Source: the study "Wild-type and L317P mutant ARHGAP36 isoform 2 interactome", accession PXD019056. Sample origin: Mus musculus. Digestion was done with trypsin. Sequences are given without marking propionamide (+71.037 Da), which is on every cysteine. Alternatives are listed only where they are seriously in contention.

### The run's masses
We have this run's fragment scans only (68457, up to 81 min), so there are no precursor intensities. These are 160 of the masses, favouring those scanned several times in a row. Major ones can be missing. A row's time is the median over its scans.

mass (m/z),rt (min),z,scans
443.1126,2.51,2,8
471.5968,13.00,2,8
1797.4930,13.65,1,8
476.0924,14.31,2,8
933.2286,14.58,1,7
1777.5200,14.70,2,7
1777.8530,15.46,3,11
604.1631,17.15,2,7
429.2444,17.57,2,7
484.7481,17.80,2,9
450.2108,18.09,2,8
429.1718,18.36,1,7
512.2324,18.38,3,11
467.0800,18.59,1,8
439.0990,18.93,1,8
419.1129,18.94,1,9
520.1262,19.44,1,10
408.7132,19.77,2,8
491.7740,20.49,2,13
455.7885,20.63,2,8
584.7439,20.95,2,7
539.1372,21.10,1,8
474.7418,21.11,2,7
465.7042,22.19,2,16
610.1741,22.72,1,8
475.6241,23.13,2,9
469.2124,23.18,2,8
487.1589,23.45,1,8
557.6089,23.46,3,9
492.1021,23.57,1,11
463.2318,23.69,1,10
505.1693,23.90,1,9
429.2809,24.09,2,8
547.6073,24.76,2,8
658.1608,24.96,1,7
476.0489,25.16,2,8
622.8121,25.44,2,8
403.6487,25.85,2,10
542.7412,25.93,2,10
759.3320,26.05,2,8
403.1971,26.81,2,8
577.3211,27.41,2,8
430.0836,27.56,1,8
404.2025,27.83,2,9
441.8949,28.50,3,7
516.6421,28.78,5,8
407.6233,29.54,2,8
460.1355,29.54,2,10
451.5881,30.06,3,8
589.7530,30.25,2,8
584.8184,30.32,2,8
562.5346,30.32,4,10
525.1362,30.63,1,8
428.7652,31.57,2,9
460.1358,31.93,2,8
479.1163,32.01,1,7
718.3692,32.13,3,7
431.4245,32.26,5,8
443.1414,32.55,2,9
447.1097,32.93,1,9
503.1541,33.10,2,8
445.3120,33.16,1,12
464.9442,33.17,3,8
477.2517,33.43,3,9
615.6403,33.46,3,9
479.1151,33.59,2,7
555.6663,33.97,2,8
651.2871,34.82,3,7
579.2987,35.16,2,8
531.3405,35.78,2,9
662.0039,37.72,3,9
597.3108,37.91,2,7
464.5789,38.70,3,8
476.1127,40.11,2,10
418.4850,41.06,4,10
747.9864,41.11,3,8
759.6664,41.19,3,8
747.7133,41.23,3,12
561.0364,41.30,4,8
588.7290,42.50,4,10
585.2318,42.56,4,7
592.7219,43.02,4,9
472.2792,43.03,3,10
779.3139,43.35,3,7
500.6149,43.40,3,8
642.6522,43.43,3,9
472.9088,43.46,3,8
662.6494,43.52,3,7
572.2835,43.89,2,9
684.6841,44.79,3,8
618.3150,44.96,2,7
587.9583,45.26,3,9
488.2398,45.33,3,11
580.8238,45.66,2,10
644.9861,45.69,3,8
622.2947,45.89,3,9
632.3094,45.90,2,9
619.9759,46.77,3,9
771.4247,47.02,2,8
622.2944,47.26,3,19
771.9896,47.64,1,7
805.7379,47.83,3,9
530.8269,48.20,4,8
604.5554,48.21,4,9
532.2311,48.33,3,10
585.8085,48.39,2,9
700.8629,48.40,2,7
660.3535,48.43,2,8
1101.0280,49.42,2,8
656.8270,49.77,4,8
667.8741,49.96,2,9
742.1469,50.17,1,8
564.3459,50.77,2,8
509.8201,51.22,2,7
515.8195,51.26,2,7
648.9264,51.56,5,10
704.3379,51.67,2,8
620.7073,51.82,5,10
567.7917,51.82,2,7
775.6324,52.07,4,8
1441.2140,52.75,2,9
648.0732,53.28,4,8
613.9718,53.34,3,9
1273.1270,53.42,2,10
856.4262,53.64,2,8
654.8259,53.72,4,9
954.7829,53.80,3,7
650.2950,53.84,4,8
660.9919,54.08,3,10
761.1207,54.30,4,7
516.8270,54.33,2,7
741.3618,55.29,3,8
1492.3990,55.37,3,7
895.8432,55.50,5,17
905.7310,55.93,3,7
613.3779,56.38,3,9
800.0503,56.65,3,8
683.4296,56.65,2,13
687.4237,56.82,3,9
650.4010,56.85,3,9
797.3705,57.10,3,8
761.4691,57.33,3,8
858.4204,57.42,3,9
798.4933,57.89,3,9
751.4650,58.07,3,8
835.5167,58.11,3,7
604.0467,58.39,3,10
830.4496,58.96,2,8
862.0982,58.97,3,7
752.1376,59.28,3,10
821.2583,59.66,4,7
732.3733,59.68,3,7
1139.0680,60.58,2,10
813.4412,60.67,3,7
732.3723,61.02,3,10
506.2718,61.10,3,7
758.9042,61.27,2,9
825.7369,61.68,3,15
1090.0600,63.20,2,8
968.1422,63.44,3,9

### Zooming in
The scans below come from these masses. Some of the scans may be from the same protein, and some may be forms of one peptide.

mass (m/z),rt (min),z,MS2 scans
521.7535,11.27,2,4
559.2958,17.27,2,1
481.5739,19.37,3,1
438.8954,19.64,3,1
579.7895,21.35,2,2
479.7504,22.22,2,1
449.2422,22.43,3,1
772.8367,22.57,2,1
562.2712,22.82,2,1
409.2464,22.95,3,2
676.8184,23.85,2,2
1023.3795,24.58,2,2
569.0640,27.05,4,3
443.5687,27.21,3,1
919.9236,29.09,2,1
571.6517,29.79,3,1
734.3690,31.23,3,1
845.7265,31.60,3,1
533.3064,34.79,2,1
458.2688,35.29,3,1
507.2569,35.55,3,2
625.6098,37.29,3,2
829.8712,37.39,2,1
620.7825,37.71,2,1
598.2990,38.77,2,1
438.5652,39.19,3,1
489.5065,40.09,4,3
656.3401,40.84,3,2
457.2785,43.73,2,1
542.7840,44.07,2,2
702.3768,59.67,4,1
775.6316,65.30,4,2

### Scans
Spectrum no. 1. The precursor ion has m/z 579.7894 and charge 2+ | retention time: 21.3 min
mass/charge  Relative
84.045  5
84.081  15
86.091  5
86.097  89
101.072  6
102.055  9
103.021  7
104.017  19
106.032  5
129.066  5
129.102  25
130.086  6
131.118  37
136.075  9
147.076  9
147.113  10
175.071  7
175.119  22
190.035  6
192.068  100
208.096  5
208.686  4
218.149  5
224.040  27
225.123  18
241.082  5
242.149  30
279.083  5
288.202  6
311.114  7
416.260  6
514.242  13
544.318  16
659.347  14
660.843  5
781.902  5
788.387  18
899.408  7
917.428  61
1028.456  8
Ion assignments: y1 at 175.119 | y2 at 288.202 | y3 at 416.260 | y4 at 544.318 | y5 at 659.347 | y6 at 788.387 | y7 at 917.428 | b2 at 242.149 | y8-NH3 at 1028.456 | y8-H2O 2+ at 514.242 | b2-NH3 at 225.123 | imm(E-H2O) at 84.045 | imm(L/I) at 86.097 | imm(Q) at 101.072 | imm(E) at 102.055
What it could be:
- LQEEDQQLR [confident, 99%]
Source protein: Growth factor receptor-bound protein 10 (Grb10, Q60760)

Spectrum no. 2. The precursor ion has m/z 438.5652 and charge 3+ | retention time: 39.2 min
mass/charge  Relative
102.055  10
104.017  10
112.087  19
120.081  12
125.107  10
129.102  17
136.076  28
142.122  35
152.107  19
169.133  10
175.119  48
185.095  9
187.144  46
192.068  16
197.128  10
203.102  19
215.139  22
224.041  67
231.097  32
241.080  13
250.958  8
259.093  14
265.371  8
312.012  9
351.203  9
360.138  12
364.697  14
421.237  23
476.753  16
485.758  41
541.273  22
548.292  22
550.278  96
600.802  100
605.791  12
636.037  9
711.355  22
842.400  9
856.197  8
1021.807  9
Ion assignments: y1 at 175.119 | y5 2+ at 364.697 | y6 2+ at 421.237 | y7 2+ at 485.758 | y8 2+ at 550.278 | y9 2+ at 600.802 | b2 at 215.139 | y4-NH3 at 548.292 | y5-NH3 at 711.355 | y7-H2O 2+ at 476.753 | y8-H2O 2+ at 541.273 | b2-H2O at 197.128 | a2 at 187.144 | TE-CO internal at 203.102 | TE internal at 231.097 | EE-H2O internal at 241.080 | EE internal at 259.093 | TEE internal at 360.138 | imm(E) at 102.055 | imm(R-NH3) at 112.087 | imm(F) at 120.081 | imm(Y) at 136.076
What it could be:
- LTEELYSFRR [confident, 99%]
Source protein: Cell division cycle-associated 7-like protein (Cdca7l, Q922M5)

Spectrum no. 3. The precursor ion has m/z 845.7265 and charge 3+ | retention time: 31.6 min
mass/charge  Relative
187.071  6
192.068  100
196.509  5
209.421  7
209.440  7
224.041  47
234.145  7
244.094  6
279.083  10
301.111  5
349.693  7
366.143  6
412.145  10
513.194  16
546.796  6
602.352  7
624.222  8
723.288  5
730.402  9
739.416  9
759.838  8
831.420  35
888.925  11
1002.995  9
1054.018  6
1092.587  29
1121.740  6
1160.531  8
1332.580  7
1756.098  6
Ion assignments: y5 at 602.352 | y6 at 739.416 | y9 at 1092.587 | y9 2+ at 546.796 | y14 2+ at 831.420 | y15 2+ at 888.925 | y17 2+ at 1002.995 | b2 at 187.071 | b5-H2O at 412.145 | b6-H2O at 513.194 | AGD internal at 244.094 | GAGD internal at 301.111
What it could be:
- EGAGDTEVDPSEQQPQQHNLSLR [fairly confident, 90%]
Source protein: Death-inducer obliterator 1 (Dido1, Q8C9B9)

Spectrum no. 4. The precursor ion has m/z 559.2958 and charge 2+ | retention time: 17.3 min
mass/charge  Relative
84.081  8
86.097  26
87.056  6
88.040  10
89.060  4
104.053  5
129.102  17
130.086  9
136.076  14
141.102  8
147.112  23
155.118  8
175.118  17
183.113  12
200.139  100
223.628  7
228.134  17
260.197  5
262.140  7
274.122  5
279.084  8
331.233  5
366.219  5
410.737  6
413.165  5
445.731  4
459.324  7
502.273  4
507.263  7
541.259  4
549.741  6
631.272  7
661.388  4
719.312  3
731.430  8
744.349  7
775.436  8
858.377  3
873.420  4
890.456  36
Ion assignments: y1 at 147.112 | y2 at 260.197 | y3 at 331.233 | y4 at 459.324 | y6 at 661.388 | y7 at 775.436 | y8 at 890.456 | y8 2+ at 445.731 | y9 2+ at 502.273 | b2 at 228.134 | y1-H2O at 129.102 | y1-NH3 at 130.086 | a1 at 87.056 | a2 at 200.139 | imm(K-NH3) at 84.081 | imm(L/I) at 86.097 | imm(D) at 88.040
What it could be:
- NIDNSDKAIK [confident, 99%]
Source protein: BAG family molecular chaperone regulator 2 (Bag2, Q91YN9)

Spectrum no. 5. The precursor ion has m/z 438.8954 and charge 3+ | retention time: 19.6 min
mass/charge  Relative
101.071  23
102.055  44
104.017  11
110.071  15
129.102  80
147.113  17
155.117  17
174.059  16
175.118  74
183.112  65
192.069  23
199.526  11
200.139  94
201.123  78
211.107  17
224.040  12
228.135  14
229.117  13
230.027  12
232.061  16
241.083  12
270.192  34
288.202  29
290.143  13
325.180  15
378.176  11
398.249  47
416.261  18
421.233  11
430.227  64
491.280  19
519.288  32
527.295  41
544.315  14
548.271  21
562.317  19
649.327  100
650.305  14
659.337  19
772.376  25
Against scan 1, this peptide measures about 156.10 Da heavier. Recurring here: that scan's y1, y2, y3 and y4. Moved by the same mass: that scan's b2 to 398.249 (b3 here).
Ion assignments: y1 at 175.118 | y2 at 288.202 | y3 at 416.261 | y4 at 544.315 | b2 at 270.192 | b3 at 398.249 | b4 at 527.295 | imm(Q) at 101.071 | imm(E) at 102.055
What it could be:
- RLQEEDQQLR [confident, 99%]
Source protein: Growth factor receptor-bound protein 10 (Grb10, Q60760)

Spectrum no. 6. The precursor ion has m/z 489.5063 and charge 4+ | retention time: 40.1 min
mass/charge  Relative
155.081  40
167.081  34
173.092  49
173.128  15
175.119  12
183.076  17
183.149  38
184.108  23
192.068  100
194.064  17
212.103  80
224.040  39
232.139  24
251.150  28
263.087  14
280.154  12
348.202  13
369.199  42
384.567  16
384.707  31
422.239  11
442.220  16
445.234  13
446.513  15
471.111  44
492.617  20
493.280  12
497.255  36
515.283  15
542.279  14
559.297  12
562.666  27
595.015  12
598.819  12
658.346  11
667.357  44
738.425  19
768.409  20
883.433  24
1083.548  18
Ion assignments: y1 at 175.119 | y2 at 232.139 | y3 at 369.199 | y4 at 497.255 | y6 at 667.357 | y7 at 768.409 | y7 2+ at 384.707 | y8 at 883.433 | y8 2+ at 442.220 | y10 at 1083.548 | y10 2+ at 542.279 | y11 2+ at 598.819 | y12 3+ at 445.234 | y14 3+ at 515.283 | y12-H2O 2+ at 658.346 | b2-H2O at 183.076 | a2 at 173.092 | PIH internal at 348.202 | PNPI internal at 422.239 | PNPIH internal at 559.297
What it could be:
- EAPNPIHLTVDTGLQHGR [confident, 99%]
Source protein: Eukaryotic translation initiation factor 3 subunit F (Eif3f, Q9DCH4)

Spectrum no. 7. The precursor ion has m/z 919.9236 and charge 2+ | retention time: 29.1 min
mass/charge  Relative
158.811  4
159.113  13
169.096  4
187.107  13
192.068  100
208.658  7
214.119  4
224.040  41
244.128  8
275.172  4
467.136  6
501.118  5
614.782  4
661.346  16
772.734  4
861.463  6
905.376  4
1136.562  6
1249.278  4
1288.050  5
Ion assignments: y2 at 275.172 | y6 at 661.346 | y8 at 861.463 | y10 at 1136.562 | b2 at 187.107 | b3 at 244.128 | b2-H2O at 169.096 | a2 at 159.113
What it could be:
- SVGADGTDCTSIGTVEQK [fairly confident, 90%]
Source protein: Death-inducer obliterator 1 (Dido1, Q8C9B9)

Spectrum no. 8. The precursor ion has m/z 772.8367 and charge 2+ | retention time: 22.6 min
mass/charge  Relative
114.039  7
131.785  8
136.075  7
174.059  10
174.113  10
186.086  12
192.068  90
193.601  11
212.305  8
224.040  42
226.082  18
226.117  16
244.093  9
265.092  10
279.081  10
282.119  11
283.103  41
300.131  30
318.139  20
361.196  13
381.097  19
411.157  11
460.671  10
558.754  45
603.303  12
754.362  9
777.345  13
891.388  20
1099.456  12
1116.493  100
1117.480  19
Ion assignments: y2 at 361.196 | y5 at 603.303 | y6 at 777.345 | y7 at 891.388 | y9 at 1116.493 | y9 2+ at 558.754 | b2 at 244.093 | y9-NH3 at 1099.456 | b2-H2O at 226.082 | b3-H2O at 283.103 | b4-H2O at 411.157 | GQ internal at 186.086 | QP internal at 226.117 | NGQ internal at 300.131
What it could be:
- ENGQPQNCGGQWR [confident, 99%]
Source protein: Filaggrin-2 (FLG2, Q5D862, Homo sapiens), a common contaminant

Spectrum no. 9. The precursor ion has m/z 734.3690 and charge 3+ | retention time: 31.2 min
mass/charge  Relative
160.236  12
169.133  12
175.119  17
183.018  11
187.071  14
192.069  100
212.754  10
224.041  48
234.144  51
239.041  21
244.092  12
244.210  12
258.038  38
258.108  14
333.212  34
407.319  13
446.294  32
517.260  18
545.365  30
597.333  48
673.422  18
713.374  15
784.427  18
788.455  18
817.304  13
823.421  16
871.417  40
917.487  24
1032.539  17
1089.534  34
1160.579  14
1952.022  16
Ion assignments: y2 at 234.144 | y3 at 333.212 | y4 at 446.294 | y5 at 545.365 | y7 at 673.422 | y8 at 788.455 | y9 at 917.487 | y10 at 1032.539 | y11 at 1089.534 | y12 at 1160.579 | b5 at 517.260 | b7 at 713.374 | b8 at 784.427 | GE internal at 187.071 | AGD internal at 244.092 | AGE internal at 258.108
What it could be:
- SKEATPVAAGEAGDEDGAVIVSK [confident, 99%]
Source protein: Protein ELYS (Ahctf1, Q8CJF7)

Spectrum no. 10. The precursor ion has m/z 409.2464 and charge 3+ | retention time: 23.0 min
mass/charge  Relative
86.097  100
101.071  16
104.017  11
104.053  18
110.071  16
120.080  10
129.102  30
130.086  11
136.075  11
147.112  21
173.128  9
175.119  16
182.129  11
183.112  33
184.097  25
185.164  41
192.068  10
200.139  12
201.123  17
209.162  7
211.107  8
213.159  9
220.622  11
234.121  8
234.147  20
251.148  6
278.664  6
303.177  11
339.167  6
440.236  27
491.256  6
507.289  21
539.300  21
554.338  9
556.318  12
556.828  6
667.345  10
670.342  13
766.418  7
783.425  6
Ion assignments: y1 at 147.112 | y2 at 234.147 | y9 2+ at 507.289 | y10 2+ at 556.828 | b2 at 213.159 | y1-H2O at 129.102 | y1-NH3 at 130.086 | y4-NH3 2+ at 201.123 | a2 at 185.164 | imm(L/I) at 86.097
What it could be:
- LVENRPVALSK [fairly confident, 90%]
Source protein: Transmembrane protein 131 (Tmem131, O70472)
Probably mixed in: QVQSLMVHQR (3+, m/z 409.22): y1 at 175.119 | y2 at 303.177 | y3 at 440.236 | y4 at 539.300 | y5 at 670.342 | y6 at 783.425

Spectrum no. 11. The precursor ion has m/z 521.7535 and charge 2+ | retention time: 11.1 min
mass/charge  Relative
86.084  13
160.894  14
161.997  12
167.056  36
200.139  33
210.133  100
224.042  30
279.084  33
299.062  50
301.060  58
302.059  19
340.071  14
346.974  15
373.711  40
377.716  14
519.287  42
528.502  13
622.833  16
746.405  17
Ion assignments: b2 at 200.139
What it could be:
- KAWDM[Oxidation]TFK [tentative, 60%]
- anything else [tentative, 40%]
Source protein: NACHT, LRR and PYD domains-containing protein 4C (Nlrp4c, Q3TKR3) (or a close relative), if the peptide is right

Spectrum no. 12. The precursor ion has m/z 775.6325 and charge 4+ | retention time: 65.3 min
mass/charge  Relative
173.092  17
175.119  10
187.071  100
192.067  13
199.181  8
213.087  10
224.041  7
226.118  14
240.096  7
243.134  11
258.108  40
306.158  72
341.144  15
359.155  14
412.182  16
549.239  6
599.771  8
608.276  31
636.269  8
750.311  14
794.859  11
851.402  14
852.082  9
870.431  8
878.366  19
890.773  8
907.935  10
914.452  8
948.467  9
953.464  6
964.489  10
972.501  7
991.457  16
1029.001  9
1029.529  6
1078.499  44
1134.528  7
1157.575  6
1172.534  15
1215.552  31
Ion assignments: y1 at 175.119 | y2 at 306.158 | y4 at 549.239 | y5 at 636.269 | y6 at 750.311 | y7 at 878.366 | y8 at 991.457 | y9 at 1078.499 | y10 at 1215.552 | y10 2+ at 608.276 | y13 2+ at 794.859 | y14 2+ at 851.402 | y15 2+ at 907.935 | y16 2+ at 964.489 | y17 2+ at 1029.001 | y19 2+ at 1157.575 | y22 3+ at 890.773 | y23 3+ at 914.452 | b2 at 187.071 | b3 at 258.108 | b4 at 359.155 | b11 at 1172.534 | y10-NH3 2+ at 599.771 | b3-H2O at 240.096 | b4-H2O at 341.144 | b5-H2O at 412.182 | AT internal at 173.092 | EI internal at 243.134
What it could be:
- DAATAVEQEKEILLEMIHSIQNSQDMR [confident, 99%]
Source protein: BAG family molecular chaperone regulator 2 (Bag2, Q91YN9)

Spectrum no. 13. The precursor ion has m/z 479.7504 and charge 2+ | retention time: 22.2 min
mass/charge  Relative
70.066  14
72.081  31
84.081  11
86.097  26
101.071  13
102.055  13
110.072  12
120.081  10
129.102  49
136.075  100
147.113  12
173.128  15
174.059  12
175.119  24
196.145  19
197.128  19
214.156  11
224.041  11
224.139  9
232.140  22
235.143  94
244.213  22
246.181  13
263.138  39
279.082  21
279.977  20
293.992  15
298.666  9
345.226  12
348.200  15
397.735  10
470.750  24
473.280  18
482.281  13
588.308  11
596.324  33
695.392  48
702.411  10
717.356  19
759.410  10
Ion assignments: y1 at 175.119 | y2 at 232.140 | y4 at 473.280 | y5 at 588.308 | y6 at 717.356 | b2-H2O at 224.139 | a1 at 101.071 | a2 at 214.156 | precursor-H2O 2+ at 470.750 | imm(L/I) at 86.097 | imm(E) at 102.055
What it could be:
- QIEDLQGR [confident, 98%]
Source protein: E3 ubiquitin-protein ligase TTC3 (Ttc3, O88196)
Probably mixed in: YVVNHLGR (2+, m/z 479.27): b2 at 263.138 | y3 at 345.226 | y4 at 482.281 | y5 at 596.324 | y6 at 695.392

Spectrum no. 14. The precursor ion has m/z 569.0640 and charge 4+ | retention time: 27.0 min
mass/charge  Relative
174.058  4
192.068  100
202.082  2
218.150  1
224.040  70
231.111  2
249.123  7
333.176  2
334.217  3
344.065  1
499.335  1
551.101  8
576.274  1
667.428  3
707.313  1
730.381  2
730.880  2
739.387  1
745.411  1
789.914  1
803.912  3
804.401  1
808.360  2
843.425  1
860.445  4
Ion assignments: y4 at 499.335 | y6 at 667.428 | y6 2+ at 334.217 | b3 at 202.082 | b14 2+ at 739.387 | b15 2+ at 803.912 | b14-H2O 2+ at 730.381 | b14-NH3 2+ at 730.880 | b16-H2O 2+ at 843.425
What it could be:
- SGGLEESRPRPLPTEPAVRPK [tentative, 60%]
- anything else [tentative, 40%]
Source protein: Zinc finger SWIM domain-containing protein 8 (Zswim8, Q3UHH1), if the peptide is right

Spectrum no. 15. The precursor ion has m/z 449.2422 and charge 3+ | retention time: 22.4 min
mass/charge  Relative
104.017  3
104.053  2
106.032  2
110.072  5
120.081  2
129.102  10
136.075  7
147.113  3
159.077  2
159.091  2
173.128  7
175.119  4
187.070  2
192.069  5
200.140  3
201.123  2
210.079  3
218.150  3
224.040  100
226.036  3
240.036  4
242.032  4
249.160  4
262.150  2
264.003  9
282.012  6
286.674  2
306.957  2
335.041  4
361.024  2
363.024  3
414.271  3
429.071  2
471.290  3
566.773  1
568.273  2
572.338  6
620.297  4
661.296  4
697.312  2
Ion assignments: y1 at 147.113 | y2 at 218.150 | y4 at 414.271 | y5 at 471.290 | y6 at 572.338 | y6 2+ at 286.674 | b2 at 187.070 | b7 at 661.296 | y1-H2O at 129.102 | y2-H2O at 200.140 | y2-NH3 at 201.123 | a2 at 159.077 | imm(M) at 104.053
What it could be:
- GEMKGSAITGPVAK [fairly confident, 90%]
Source protein: Large ribosomal subunit protein uL14 (Rpl23, P62830)

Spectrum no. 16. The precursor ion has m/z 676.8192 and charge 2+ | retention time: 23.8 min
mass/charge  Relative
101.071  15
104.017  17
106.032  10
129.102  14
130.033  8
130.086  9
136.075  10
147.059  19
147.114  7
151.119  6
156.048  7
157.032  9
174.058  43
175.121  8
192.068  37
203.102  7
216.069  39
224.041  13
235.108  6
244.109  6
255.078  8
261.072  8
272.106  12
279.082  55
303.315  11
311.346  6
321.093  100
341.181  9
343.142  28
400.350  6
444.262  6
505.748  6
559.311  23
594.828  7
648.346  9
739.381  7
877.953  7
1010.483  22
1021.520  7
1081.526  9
Ion assignments: y1 at 147.114 | y6 at 739.381 | y8 at 1010.483 | y8 2+ at 505.748 | y9 at 1081.526 | b2 at 272.106 | b3 at 343.142 | y1-H2O at 129.102 | y1-NH3 at 130.086 | a1 at 147.059 | a2 at 244.109 | imm(Q) at 101.071 | imm(Y) at 136.075
What it could be:
- CPAPCQTTYVK [fairly confident, 90%]
Source protein: KPRP N-terminal and LCE C-terminal like protein (Kplce, G5E8Z3)

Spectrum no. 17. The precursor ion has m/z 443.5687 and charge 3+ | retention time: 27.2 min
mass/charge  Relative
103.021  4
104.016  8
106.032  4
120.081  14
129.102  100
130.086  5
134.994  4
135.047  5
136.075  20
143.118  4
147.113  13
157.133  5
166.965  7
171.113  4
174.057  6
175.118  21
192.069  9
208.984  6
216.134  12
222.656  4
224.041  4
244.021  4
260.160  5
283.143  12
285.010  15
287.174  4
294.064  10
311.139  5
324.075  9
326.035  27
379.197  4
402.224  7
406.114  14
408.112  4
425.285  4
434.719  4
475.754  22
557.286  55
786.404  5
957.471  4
Ion assignments: y1 at 175.118 | y3 2+ at 222.656 | y4 2+ at 287.174 | y6 2+ at 402.224 | y7 2+ at 475.754 | y8 2+ at 557.286 | b2 at 216.134 | b3 at 379.197 | y6-NH3 at 786.404 | imm(F) at 120.081 | imm(Y) at 136.075
What it could be:
- SKYFTEELRR [confident, 99%]
Source protein: Cell division cycle-associated 7-like protein (Cdca7l, Q922M5)

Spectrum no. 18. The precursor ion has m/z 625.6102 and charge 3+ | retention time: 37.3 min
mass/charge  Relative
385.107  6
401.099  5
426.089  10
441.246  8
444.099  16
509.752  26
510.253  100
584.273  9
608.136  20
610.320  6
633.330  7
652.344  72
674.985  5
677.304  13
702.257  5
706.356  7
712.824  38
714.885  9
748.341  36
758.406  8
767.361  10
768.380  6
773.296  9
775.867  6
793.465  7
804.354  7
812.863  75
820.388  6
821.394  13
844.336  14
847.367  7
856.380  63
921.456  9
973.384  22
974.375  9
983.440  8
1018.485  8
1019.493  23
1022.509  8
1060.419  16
Ion assignments: y3 at 441.246 | y5 at 652.344 | y6 at 767.361 | y9 2+ at 584.273 | y11 2+ at 677.304 | y12 2+ at 712.824 | y13 2+ at 748.341 | y14 2+ at 812.863 | y15 2+ at 856.380 | y14-NH3 2+ at 804.354
What it could be:
- YSEAAADREDDPNFFK [confident, 99%]
Source protein: Glutamate dehydrogenase 1, mitochondrial (Glud1, P26443)

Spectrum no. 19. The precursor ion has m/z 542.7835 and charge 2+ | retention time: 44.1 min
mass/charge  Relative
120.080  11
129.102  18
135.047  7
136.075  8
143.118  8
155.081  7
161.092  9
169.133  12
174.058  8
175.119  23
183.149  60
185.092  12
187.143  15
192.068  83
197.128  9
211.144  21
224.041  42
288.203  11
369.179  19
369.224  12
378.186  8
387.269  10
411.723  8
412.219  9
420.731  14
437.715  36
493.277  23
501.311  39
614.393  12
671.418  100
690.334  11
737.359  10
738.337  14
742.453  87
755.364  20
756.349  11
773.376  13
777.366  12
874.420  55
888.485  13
Ion assignments: y1 at 175.119 | y3 at 369.224 | y7 at 773.376 | y8 at 874.420 | y8 2+ at 437.715 | b2 at 211.144 | y7-H2O at 755.364 | y7-NH3 at 756.349 | y7-H2O 2+ at 378.186 | a2 at 183.149
What it could be:
- IPTDTSTPPR [fairly confident, 90%]
Source protein: Circadian locomoter output cycles protein kaput (Clock, O08785)

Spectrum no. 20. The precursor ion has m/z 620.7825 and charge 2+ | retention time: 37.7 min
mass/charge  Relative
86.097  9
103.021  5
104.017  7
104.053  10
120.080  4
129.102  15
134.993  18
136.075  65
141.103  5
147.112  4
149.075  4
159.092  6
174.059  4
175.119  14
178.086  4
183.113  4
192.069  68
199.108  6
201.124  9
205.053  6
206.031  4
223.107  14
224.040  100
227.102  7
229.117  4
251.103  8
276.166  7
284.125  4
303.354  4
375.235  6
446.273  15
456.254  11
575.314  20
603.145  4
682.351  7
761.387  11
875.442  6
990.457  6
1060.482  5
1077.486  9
Ion assignments: y1 at 175.119 | y2 at 276.166 | y3 at 375.235 | y4 at 446.273 | y5 at 575.314 | y6 at 761.387 | y7 at 875.442 | y8 at 990.457 | y9 at 1077.486 | b2 at 251.103 | y9-NH3 at 1060.482 | a2 at 223.107 | imm(Y) at 136.075 | imm(W) at 159.092
What it could be:
- YSDNWEAVTR [confident, 99%]
Source protein: Cation-independent mannose-6-phosphate receptor (Igf2r, Q07113)

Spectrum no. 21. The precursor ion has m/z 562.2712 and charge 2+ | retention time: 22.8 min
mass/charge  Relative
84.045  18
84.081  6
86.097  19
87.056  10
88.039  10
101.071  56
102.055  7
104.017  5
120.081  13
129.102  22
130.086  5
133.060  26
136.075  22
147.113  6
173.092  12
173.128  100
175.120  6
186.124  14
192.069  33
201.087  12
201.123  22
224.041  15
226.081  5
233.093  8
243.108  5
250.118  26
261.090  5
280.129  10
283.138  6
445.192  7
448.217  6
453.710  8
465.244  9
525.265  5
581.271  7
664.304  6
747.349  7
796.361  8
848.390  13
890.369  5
Ion assignments: y1 at 133.060 | y2 at 280.129 | y4 at 465.244 | b2 at 201.123 | y4-NH3 at 448.217 | y6-NH3 at 664.304 | y8-NH3 2+ at 453.710 | a2 at 173.128 | imm(Q-NH3) at 84.045 | imm(K-NH3) at 84.081 | imm(L/I) at 86.097 | imm(N) at 87.056 | imm(D) at 88.039 | imm(Q) at 101.071 | imm(F) at 120.081
What it could be:
- SLQNTDGKFN [fairly confident, 90%]
Source protein: BAG family molecular chaperone regulator 2 (Bag2, Q91YN9)

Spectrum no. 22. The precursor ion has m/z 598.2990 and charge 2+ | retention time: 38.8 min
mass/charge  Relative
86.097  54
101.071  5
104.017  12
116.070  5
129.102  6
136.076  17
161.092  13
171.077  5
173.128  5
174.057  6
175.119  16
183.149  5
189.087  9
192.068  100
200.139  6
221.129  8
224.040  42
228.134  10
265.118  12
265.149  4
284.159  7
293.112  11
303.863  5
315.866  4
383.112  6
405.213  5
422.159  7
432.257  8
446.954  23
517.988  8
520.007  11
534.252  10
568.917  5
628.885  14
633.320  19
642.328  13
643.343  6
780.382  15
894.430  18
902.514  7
Ion assignments: y1 at 175.119 | y3 at 405.213 | y4 at 534.252 | y5 at 633.320 | y6 at 780.382 | y7 at 894.430 | b2 at 189.087 | b2-H2O at 171.077 | b3-H2O at 284.159 | a2 at 161.092 | imm(L/I) at 86.097
What it could be:
- TSLNFVETER [confident, 99%]
Source protein: E3 ubiquitin-protein ligase TTC3 (Ttc3, O88196)

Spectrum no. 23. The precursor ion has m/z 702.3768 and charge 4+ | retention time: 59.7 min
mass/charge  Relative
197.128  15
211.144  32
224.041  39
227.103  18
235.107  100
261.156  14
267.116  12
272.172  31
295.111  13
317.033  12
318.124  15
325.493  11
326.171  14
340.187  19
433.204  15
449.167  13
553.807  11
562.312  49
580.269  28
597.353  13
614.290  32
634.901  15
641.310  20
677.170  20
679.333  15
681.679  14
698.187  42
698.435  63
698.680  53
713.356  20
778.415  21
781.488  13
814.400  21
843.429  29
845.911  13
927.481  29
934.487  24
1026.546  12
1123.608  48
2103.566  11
Ion assignments: y2 at 261.156 | y5 at 614.290 | y6 at 713.356 | y7 at 814.400 | y8 at 927.481 | y9 at 1026.546 | y10 at 1123.608 | y10 2+ at 562.312 | a2 at 235.107 | PEV internal at 326.171 | PLE internal at 340.187 | PEVSVE internal at 641.310
What it could be:
- DFPLESIKLPEVSVEPVLTVHSENK [fairly confident, 90%]
Source protein: Pinin (Pnn, O35691)

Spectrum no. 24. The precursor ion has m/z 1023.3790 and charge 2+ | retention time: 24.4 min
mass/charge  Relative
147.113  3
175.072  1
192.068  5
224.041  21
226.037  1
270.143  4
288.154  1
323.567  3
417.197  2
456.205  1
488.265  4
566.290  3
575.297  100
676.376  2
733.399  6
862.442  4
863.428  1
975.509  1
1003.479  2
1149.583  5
Ion assignments: no assignments
What it could be: no reliable match

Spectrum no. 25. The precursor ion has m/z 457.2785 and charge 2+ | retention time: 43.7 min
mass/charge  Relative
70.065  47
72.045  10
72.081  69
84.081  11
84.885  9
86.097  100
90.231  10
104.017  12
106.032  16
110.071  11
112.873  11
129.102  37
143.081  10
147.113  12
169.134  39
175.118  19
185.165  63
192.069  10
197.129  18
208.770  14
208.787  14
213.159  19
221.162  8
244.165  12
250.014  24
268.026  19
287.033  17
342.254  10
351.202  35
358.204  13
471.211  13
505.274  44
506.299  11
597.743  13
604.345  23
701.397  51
Ion assignments: y1 at 147.113 | y2 at 244.165 | y4 at 358.204 | y5 at 505.274 | y6 at 604.345 | y7 at 701.397 | y7 2+ at 351.202 | b2 at 213.159 | y1-H2O at 129.102 | a2 at 185.165 | PV-CO internal at 169.134 | PV internal at 197.129 | imm(P) at 70.065 | imm(V) at 72.081 | imm(K-NH3) at 84.081 | imm(L/I) at 86.097
What it could be:
- VLPVFGGPK [confident, 99%]
Source protein: SR-related and CTD-associated factor 8 (Scaf8, Q6DID3)

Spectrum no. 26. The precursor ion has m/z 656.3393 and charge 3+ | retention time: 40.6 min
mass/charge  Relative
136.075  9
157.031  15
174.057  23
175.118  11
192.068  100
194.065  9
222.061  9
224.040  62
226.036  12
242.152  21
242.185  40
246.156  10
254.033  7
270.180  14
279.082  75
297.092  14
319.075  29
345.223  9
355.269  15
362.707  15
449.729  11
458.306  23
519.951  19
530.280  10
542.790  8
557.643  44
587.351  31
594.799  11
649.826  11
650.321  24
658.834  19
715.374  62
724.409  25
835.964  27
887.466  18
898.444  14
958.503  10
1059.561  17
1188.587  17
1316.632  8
Ion assignments: y1 at 175.118 | y2 at 246.156 | y3 at 345.223 | b6 at 724.409 | b6 2+ at 362.707 | b7 2+ at 449.729
What it could be:
- KQPKNQCPTDTVNPVAR [leaning, 75%]
- anything else [doubtful, 25%]
Source protein: Growth factor receptor-bound protein 10 (Grb10, Q60760), if the peptide is right

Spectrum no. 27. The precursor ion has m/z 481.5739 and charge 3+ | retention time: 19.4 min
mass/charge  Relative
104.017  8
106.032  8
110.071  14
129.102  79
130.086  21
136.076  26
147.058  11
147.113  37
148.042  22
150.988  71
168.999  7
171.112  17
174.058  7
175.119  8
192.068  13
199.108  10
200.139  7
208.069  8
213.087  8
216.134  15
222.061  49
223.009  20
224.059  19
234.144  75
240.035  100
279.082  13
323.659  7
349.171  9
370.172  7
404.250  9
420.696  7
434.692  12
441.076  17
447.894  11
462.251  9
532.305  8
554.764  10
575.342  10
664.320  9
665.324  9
Ion assignments: y1 at 147.113 | y2 at 234.144 | y3 at 349.171 | y4 at 462.251 | y5 at 575.342 | y12 3+ at 447.894 | b2 at 199.108 | b8 2+ at 434.692 | y1-H2O at 129.102 | y1-NH3 at 130.086 | y2-H2O at 216.134 | a2 at 171.112 | imm(H) at 110.071
What it could be:
- TPDKDSSHLLDSK [confident, 99%]
Source protein: Cell division cycle-associated 7-like protein (Cdca7l, Q922M5)

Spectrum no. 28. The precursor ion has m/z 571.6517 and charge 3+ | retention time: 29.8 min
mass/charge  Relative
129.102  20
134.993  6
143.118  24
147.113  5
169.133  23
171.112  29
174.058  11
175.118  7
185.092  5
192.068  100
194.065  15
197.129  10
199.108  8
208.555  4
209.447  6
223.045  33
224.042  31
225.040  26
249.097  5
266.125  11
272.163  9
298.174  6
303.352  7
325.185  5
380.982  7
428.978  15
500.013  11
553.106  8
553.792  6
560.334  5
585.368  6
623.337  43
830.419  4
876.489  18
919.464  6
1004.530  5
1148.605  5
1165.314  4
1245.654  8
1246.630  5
Ion assignments: y1 at 147.113 | y5 at 560.334 | y8 at 919.464 | y10 at 1148.605 | y11 at 1245.654 | y11 2+ at 623.337 | b2 at 171.112 | b3 at 272.163 | y1-H2O at 129.102 | a2 at 143.118 | VTP internal at 298.174
What it could be:
- AVTPVPTKTEEVSNLK [fairly confident, 90%]
Source protein: La-related protein 1 (Larp1, Q6ZQ58)

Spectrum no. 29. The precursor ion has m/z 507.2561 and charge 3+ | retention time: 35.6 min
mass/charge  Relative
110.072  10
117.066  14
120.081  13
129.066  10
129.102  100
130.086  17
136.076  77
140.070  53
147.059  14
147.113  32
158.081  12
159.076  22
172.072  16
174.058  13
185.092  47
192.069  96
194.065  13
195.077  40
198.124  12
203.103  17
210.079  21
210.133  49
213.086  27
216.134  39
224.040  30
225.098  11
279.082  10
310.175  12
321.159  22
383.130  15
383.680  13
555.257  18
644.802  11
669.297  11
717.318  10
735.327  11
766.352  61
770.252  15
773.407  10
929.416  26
Ion assignments: y1 at 147.113 | y2 at 321.159 | b2 at 159.076 | y1-H2O at 129.102 | y1-NH3 at 130.086 | imm(H) at 110.072 | imm(Y) at 136.076
What it could be:
- TGATEHYLINVCK [fairly confident, 90%]
Source protein: Cation-independent mannose-6-phosphate receptor (Igf2r, Q07113)

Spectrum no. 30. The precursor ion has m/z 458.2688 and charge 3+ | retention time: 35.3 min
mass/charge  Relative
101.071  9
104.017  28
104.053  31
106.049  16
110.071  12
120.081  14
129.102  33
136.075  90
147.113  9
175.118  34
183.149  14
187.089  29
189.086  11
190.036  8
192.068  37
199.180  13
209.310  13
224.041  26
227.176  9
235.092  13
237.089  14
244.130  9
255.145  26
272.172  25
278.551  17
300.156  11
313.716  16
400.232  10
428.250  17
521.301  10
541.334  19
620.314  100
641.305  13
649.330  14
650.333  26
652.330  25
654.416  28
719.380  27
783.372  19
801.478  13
Ion assignments: y1 at 175.118 | y2 at 272.172 | y3 at 400.232 | y5 at 620.314 | y6 at 719.380 | b2 at 227.176 | b5 at 541.334 | b6 at 654.416 | y2-NH3 at 255.145 | a2 at 199.180 | KD internal at 244.130 | DAI internal at 300.156 | LKDA internal at 428.250 | imm(Q) at 101.071 | imm(Y) at 136.075
What it could be:
- LLKDAIVYGQPR [confident, 99%]
Source protein: Serine palmitoyltransferase 2 (Sptlc2, P97363)

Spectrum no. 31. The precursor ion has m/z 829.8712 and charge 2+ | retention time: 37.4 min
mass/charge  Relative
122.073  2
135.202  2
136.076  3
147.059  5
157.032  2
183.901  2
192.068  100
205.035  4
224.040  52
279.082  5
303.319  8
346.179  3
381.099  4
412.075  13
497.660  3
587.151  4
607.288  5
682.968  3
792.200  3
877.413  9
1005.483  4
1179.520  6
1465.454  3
Ion assignments: y4 at 346.179 | y7 at 607.288 | y11 at 877.413 | y12 at 1005.483 | y13 at 1179.520
What it could be:
- STSGFCQGGGVGGFGGGR [fairly confident, 90%]

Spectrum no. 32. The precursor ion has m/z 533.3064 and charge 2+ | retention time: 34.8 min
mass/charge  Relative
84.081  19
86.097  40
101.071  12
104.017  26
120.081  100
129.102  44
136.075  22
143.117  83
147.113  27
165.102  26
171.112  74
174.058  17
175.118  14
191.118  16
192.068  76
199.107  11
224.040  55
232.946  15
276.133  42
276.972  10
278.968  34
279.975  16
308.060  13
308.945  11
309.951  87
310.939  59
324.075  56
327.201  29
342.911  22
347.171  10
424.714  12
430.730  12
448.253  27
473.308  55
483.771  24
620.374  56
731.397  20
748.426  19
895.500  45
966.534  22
Ion assignments: y1 at 147.113 | y4 at 473.308 | y5 at 620.374 | y6 at 748.426 | y7 at 895.500 | y7 2+ at 448.253 | y8 at 966.534 | y8 2+ at 483.771 | b2 at 171.112 | y1-H2O at 129.102 | y6-NH3 at 731.397 | a2 at 143.117 | PT internal at 199.107 | FQ internal at 276.133 | PTK internal at 327.201 | AFQ internal at 347.171 | imm(K-NH3) at 84.081 | imm(Q) at 101.071 | imm(F) at 120.081
What it could be:
- VAFQFPTKK [confident, 99%]
Source protein: Cell division cycle-associated 7-like protein (Cdca7l, Q922M5)

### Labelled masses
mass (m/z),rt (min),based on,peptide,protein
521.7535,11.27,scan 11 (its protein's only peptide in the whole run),KAWDM[Oxidation]TFK (uncertain),"Nlrp4c (or a close relative), if the peptide is right (rests on one peptide)"
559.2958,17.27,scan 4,NIDNSDKAIK,Bag2
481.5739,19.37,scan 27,TPDKDSSHLLDSK,Cdca7l
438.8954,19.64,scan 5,RLQEEDQQLR,Grb10
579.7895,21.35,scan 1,LQEEDQQLR,Grb10
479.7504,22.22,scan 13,QIEDLQGR,Ttc3
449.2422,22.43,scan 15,GEMKGSAITGPVAK,Rpl23
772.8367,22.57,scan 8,ENGQPQNCGGQWR,"FLG2 of Homo sapiens, a contaminant"
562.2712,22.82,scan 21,SLQNTDGKFN,Bag2
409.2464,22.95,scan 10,LVENRPVALSK,Tmem131
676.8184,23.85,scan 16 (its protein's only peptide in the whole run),CPAPCQTTYVK,Kplce (rests on one peptide)
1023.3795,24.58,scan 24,unknown,-
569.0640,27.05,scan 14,SGGLEESRPRPLPTEPAVRPK (uncertain),"Zswim8, if the peptide is right"
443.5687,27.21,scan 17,SKYFTEELRR,Cdca7l
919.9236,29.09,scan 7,SVGADGTDCTSIGTVEQK,Dido1
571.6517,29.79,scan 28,AVTPVPTKTEEVSNLK,Larp1
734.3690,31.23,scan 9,SKEATPVAAGEAGDEDGAVIVSK,Ahctf1
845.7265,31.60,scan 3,EGAGDTEVDPSEQQPQQHNLSLR,Dido1
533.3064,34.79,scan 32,VAFQFPTKK,Cdca7l
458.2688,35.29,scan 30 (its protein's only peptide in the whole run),LLKDAIVYGQPR,Sptlc2 (rests on one peptide)
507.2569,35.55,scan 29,TGATEHYLINVCK,Igf2r
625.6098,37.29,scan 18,YSEAAADREDDPNFFK,Glud1
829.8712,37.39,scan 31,STSGFCQGGGVGGFGGGR,-
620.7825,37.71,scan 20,YSDNWEAVTR,Igf2r
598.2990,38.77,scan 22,TSLNFVETER,Ttc3
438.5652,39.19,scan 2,LTEELYSFRR,Cdca7l
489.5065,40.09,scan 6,EAPNPIHLTVDTGLQHGR,Eif3f
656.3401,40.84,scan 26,KQPKNQCPTDTVNPVAR (uncertain),"Grb10, if the peptide is right"
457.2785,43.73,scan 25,VLPVFGGPK,Scaf8
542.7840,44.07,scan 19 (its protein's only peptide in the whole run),IPTDTSTPPR,Clock (rests on one peptide)
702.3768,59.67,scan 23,DFPLESIKLPEVSVEPVLTVHSENK,Pnn
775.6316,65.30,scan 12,DAATAVEQEKEILLEMIHSIQNSQDMR,Bag2

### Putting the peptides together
- Scans 1 and 5: 2 peptides of Growth factor receptor-bound protein 10 (Grb10, Q60760). These scans cover residues 66-75 of its 621 residues. Scan 26 may belong here too.
- Scans 2, 17, 27 and 32: 4 peptides of Cell division cycle-associated 7-like protein (Cdca7l, Q922M5). These scans cover residues 60-69, 141-149, 153-165 and 281-290 of its 438 residues.
- Scans 3 and 7: 2 peptides of Death-inducer obliterator 1 (Dido1, Q8C9B9). These scans cover residues 38-60 and 339-356 of its 2256 residues.
- Scans 4, 12 and 21: 3 peptides of BAG family molecular chaperone regulator 2 (Bag2, Q91YN9). These scans cover residues 44-70, 180-189 and 201-210 of its 210 residues.
- Scans 13 and 22: 2 peptides of E3 ubiquitin-protein ligase TTC3 (Ttc3, O88196). These scans cover residues 349-356 and 384-393 of its 1979 residues.
- Scans 20 and 29: 2 peptides of Cation-independent mannose-6-phosphate receptor (Igf2r, Q07113). These scans cover residues 1380-1402 of its 2483 residues.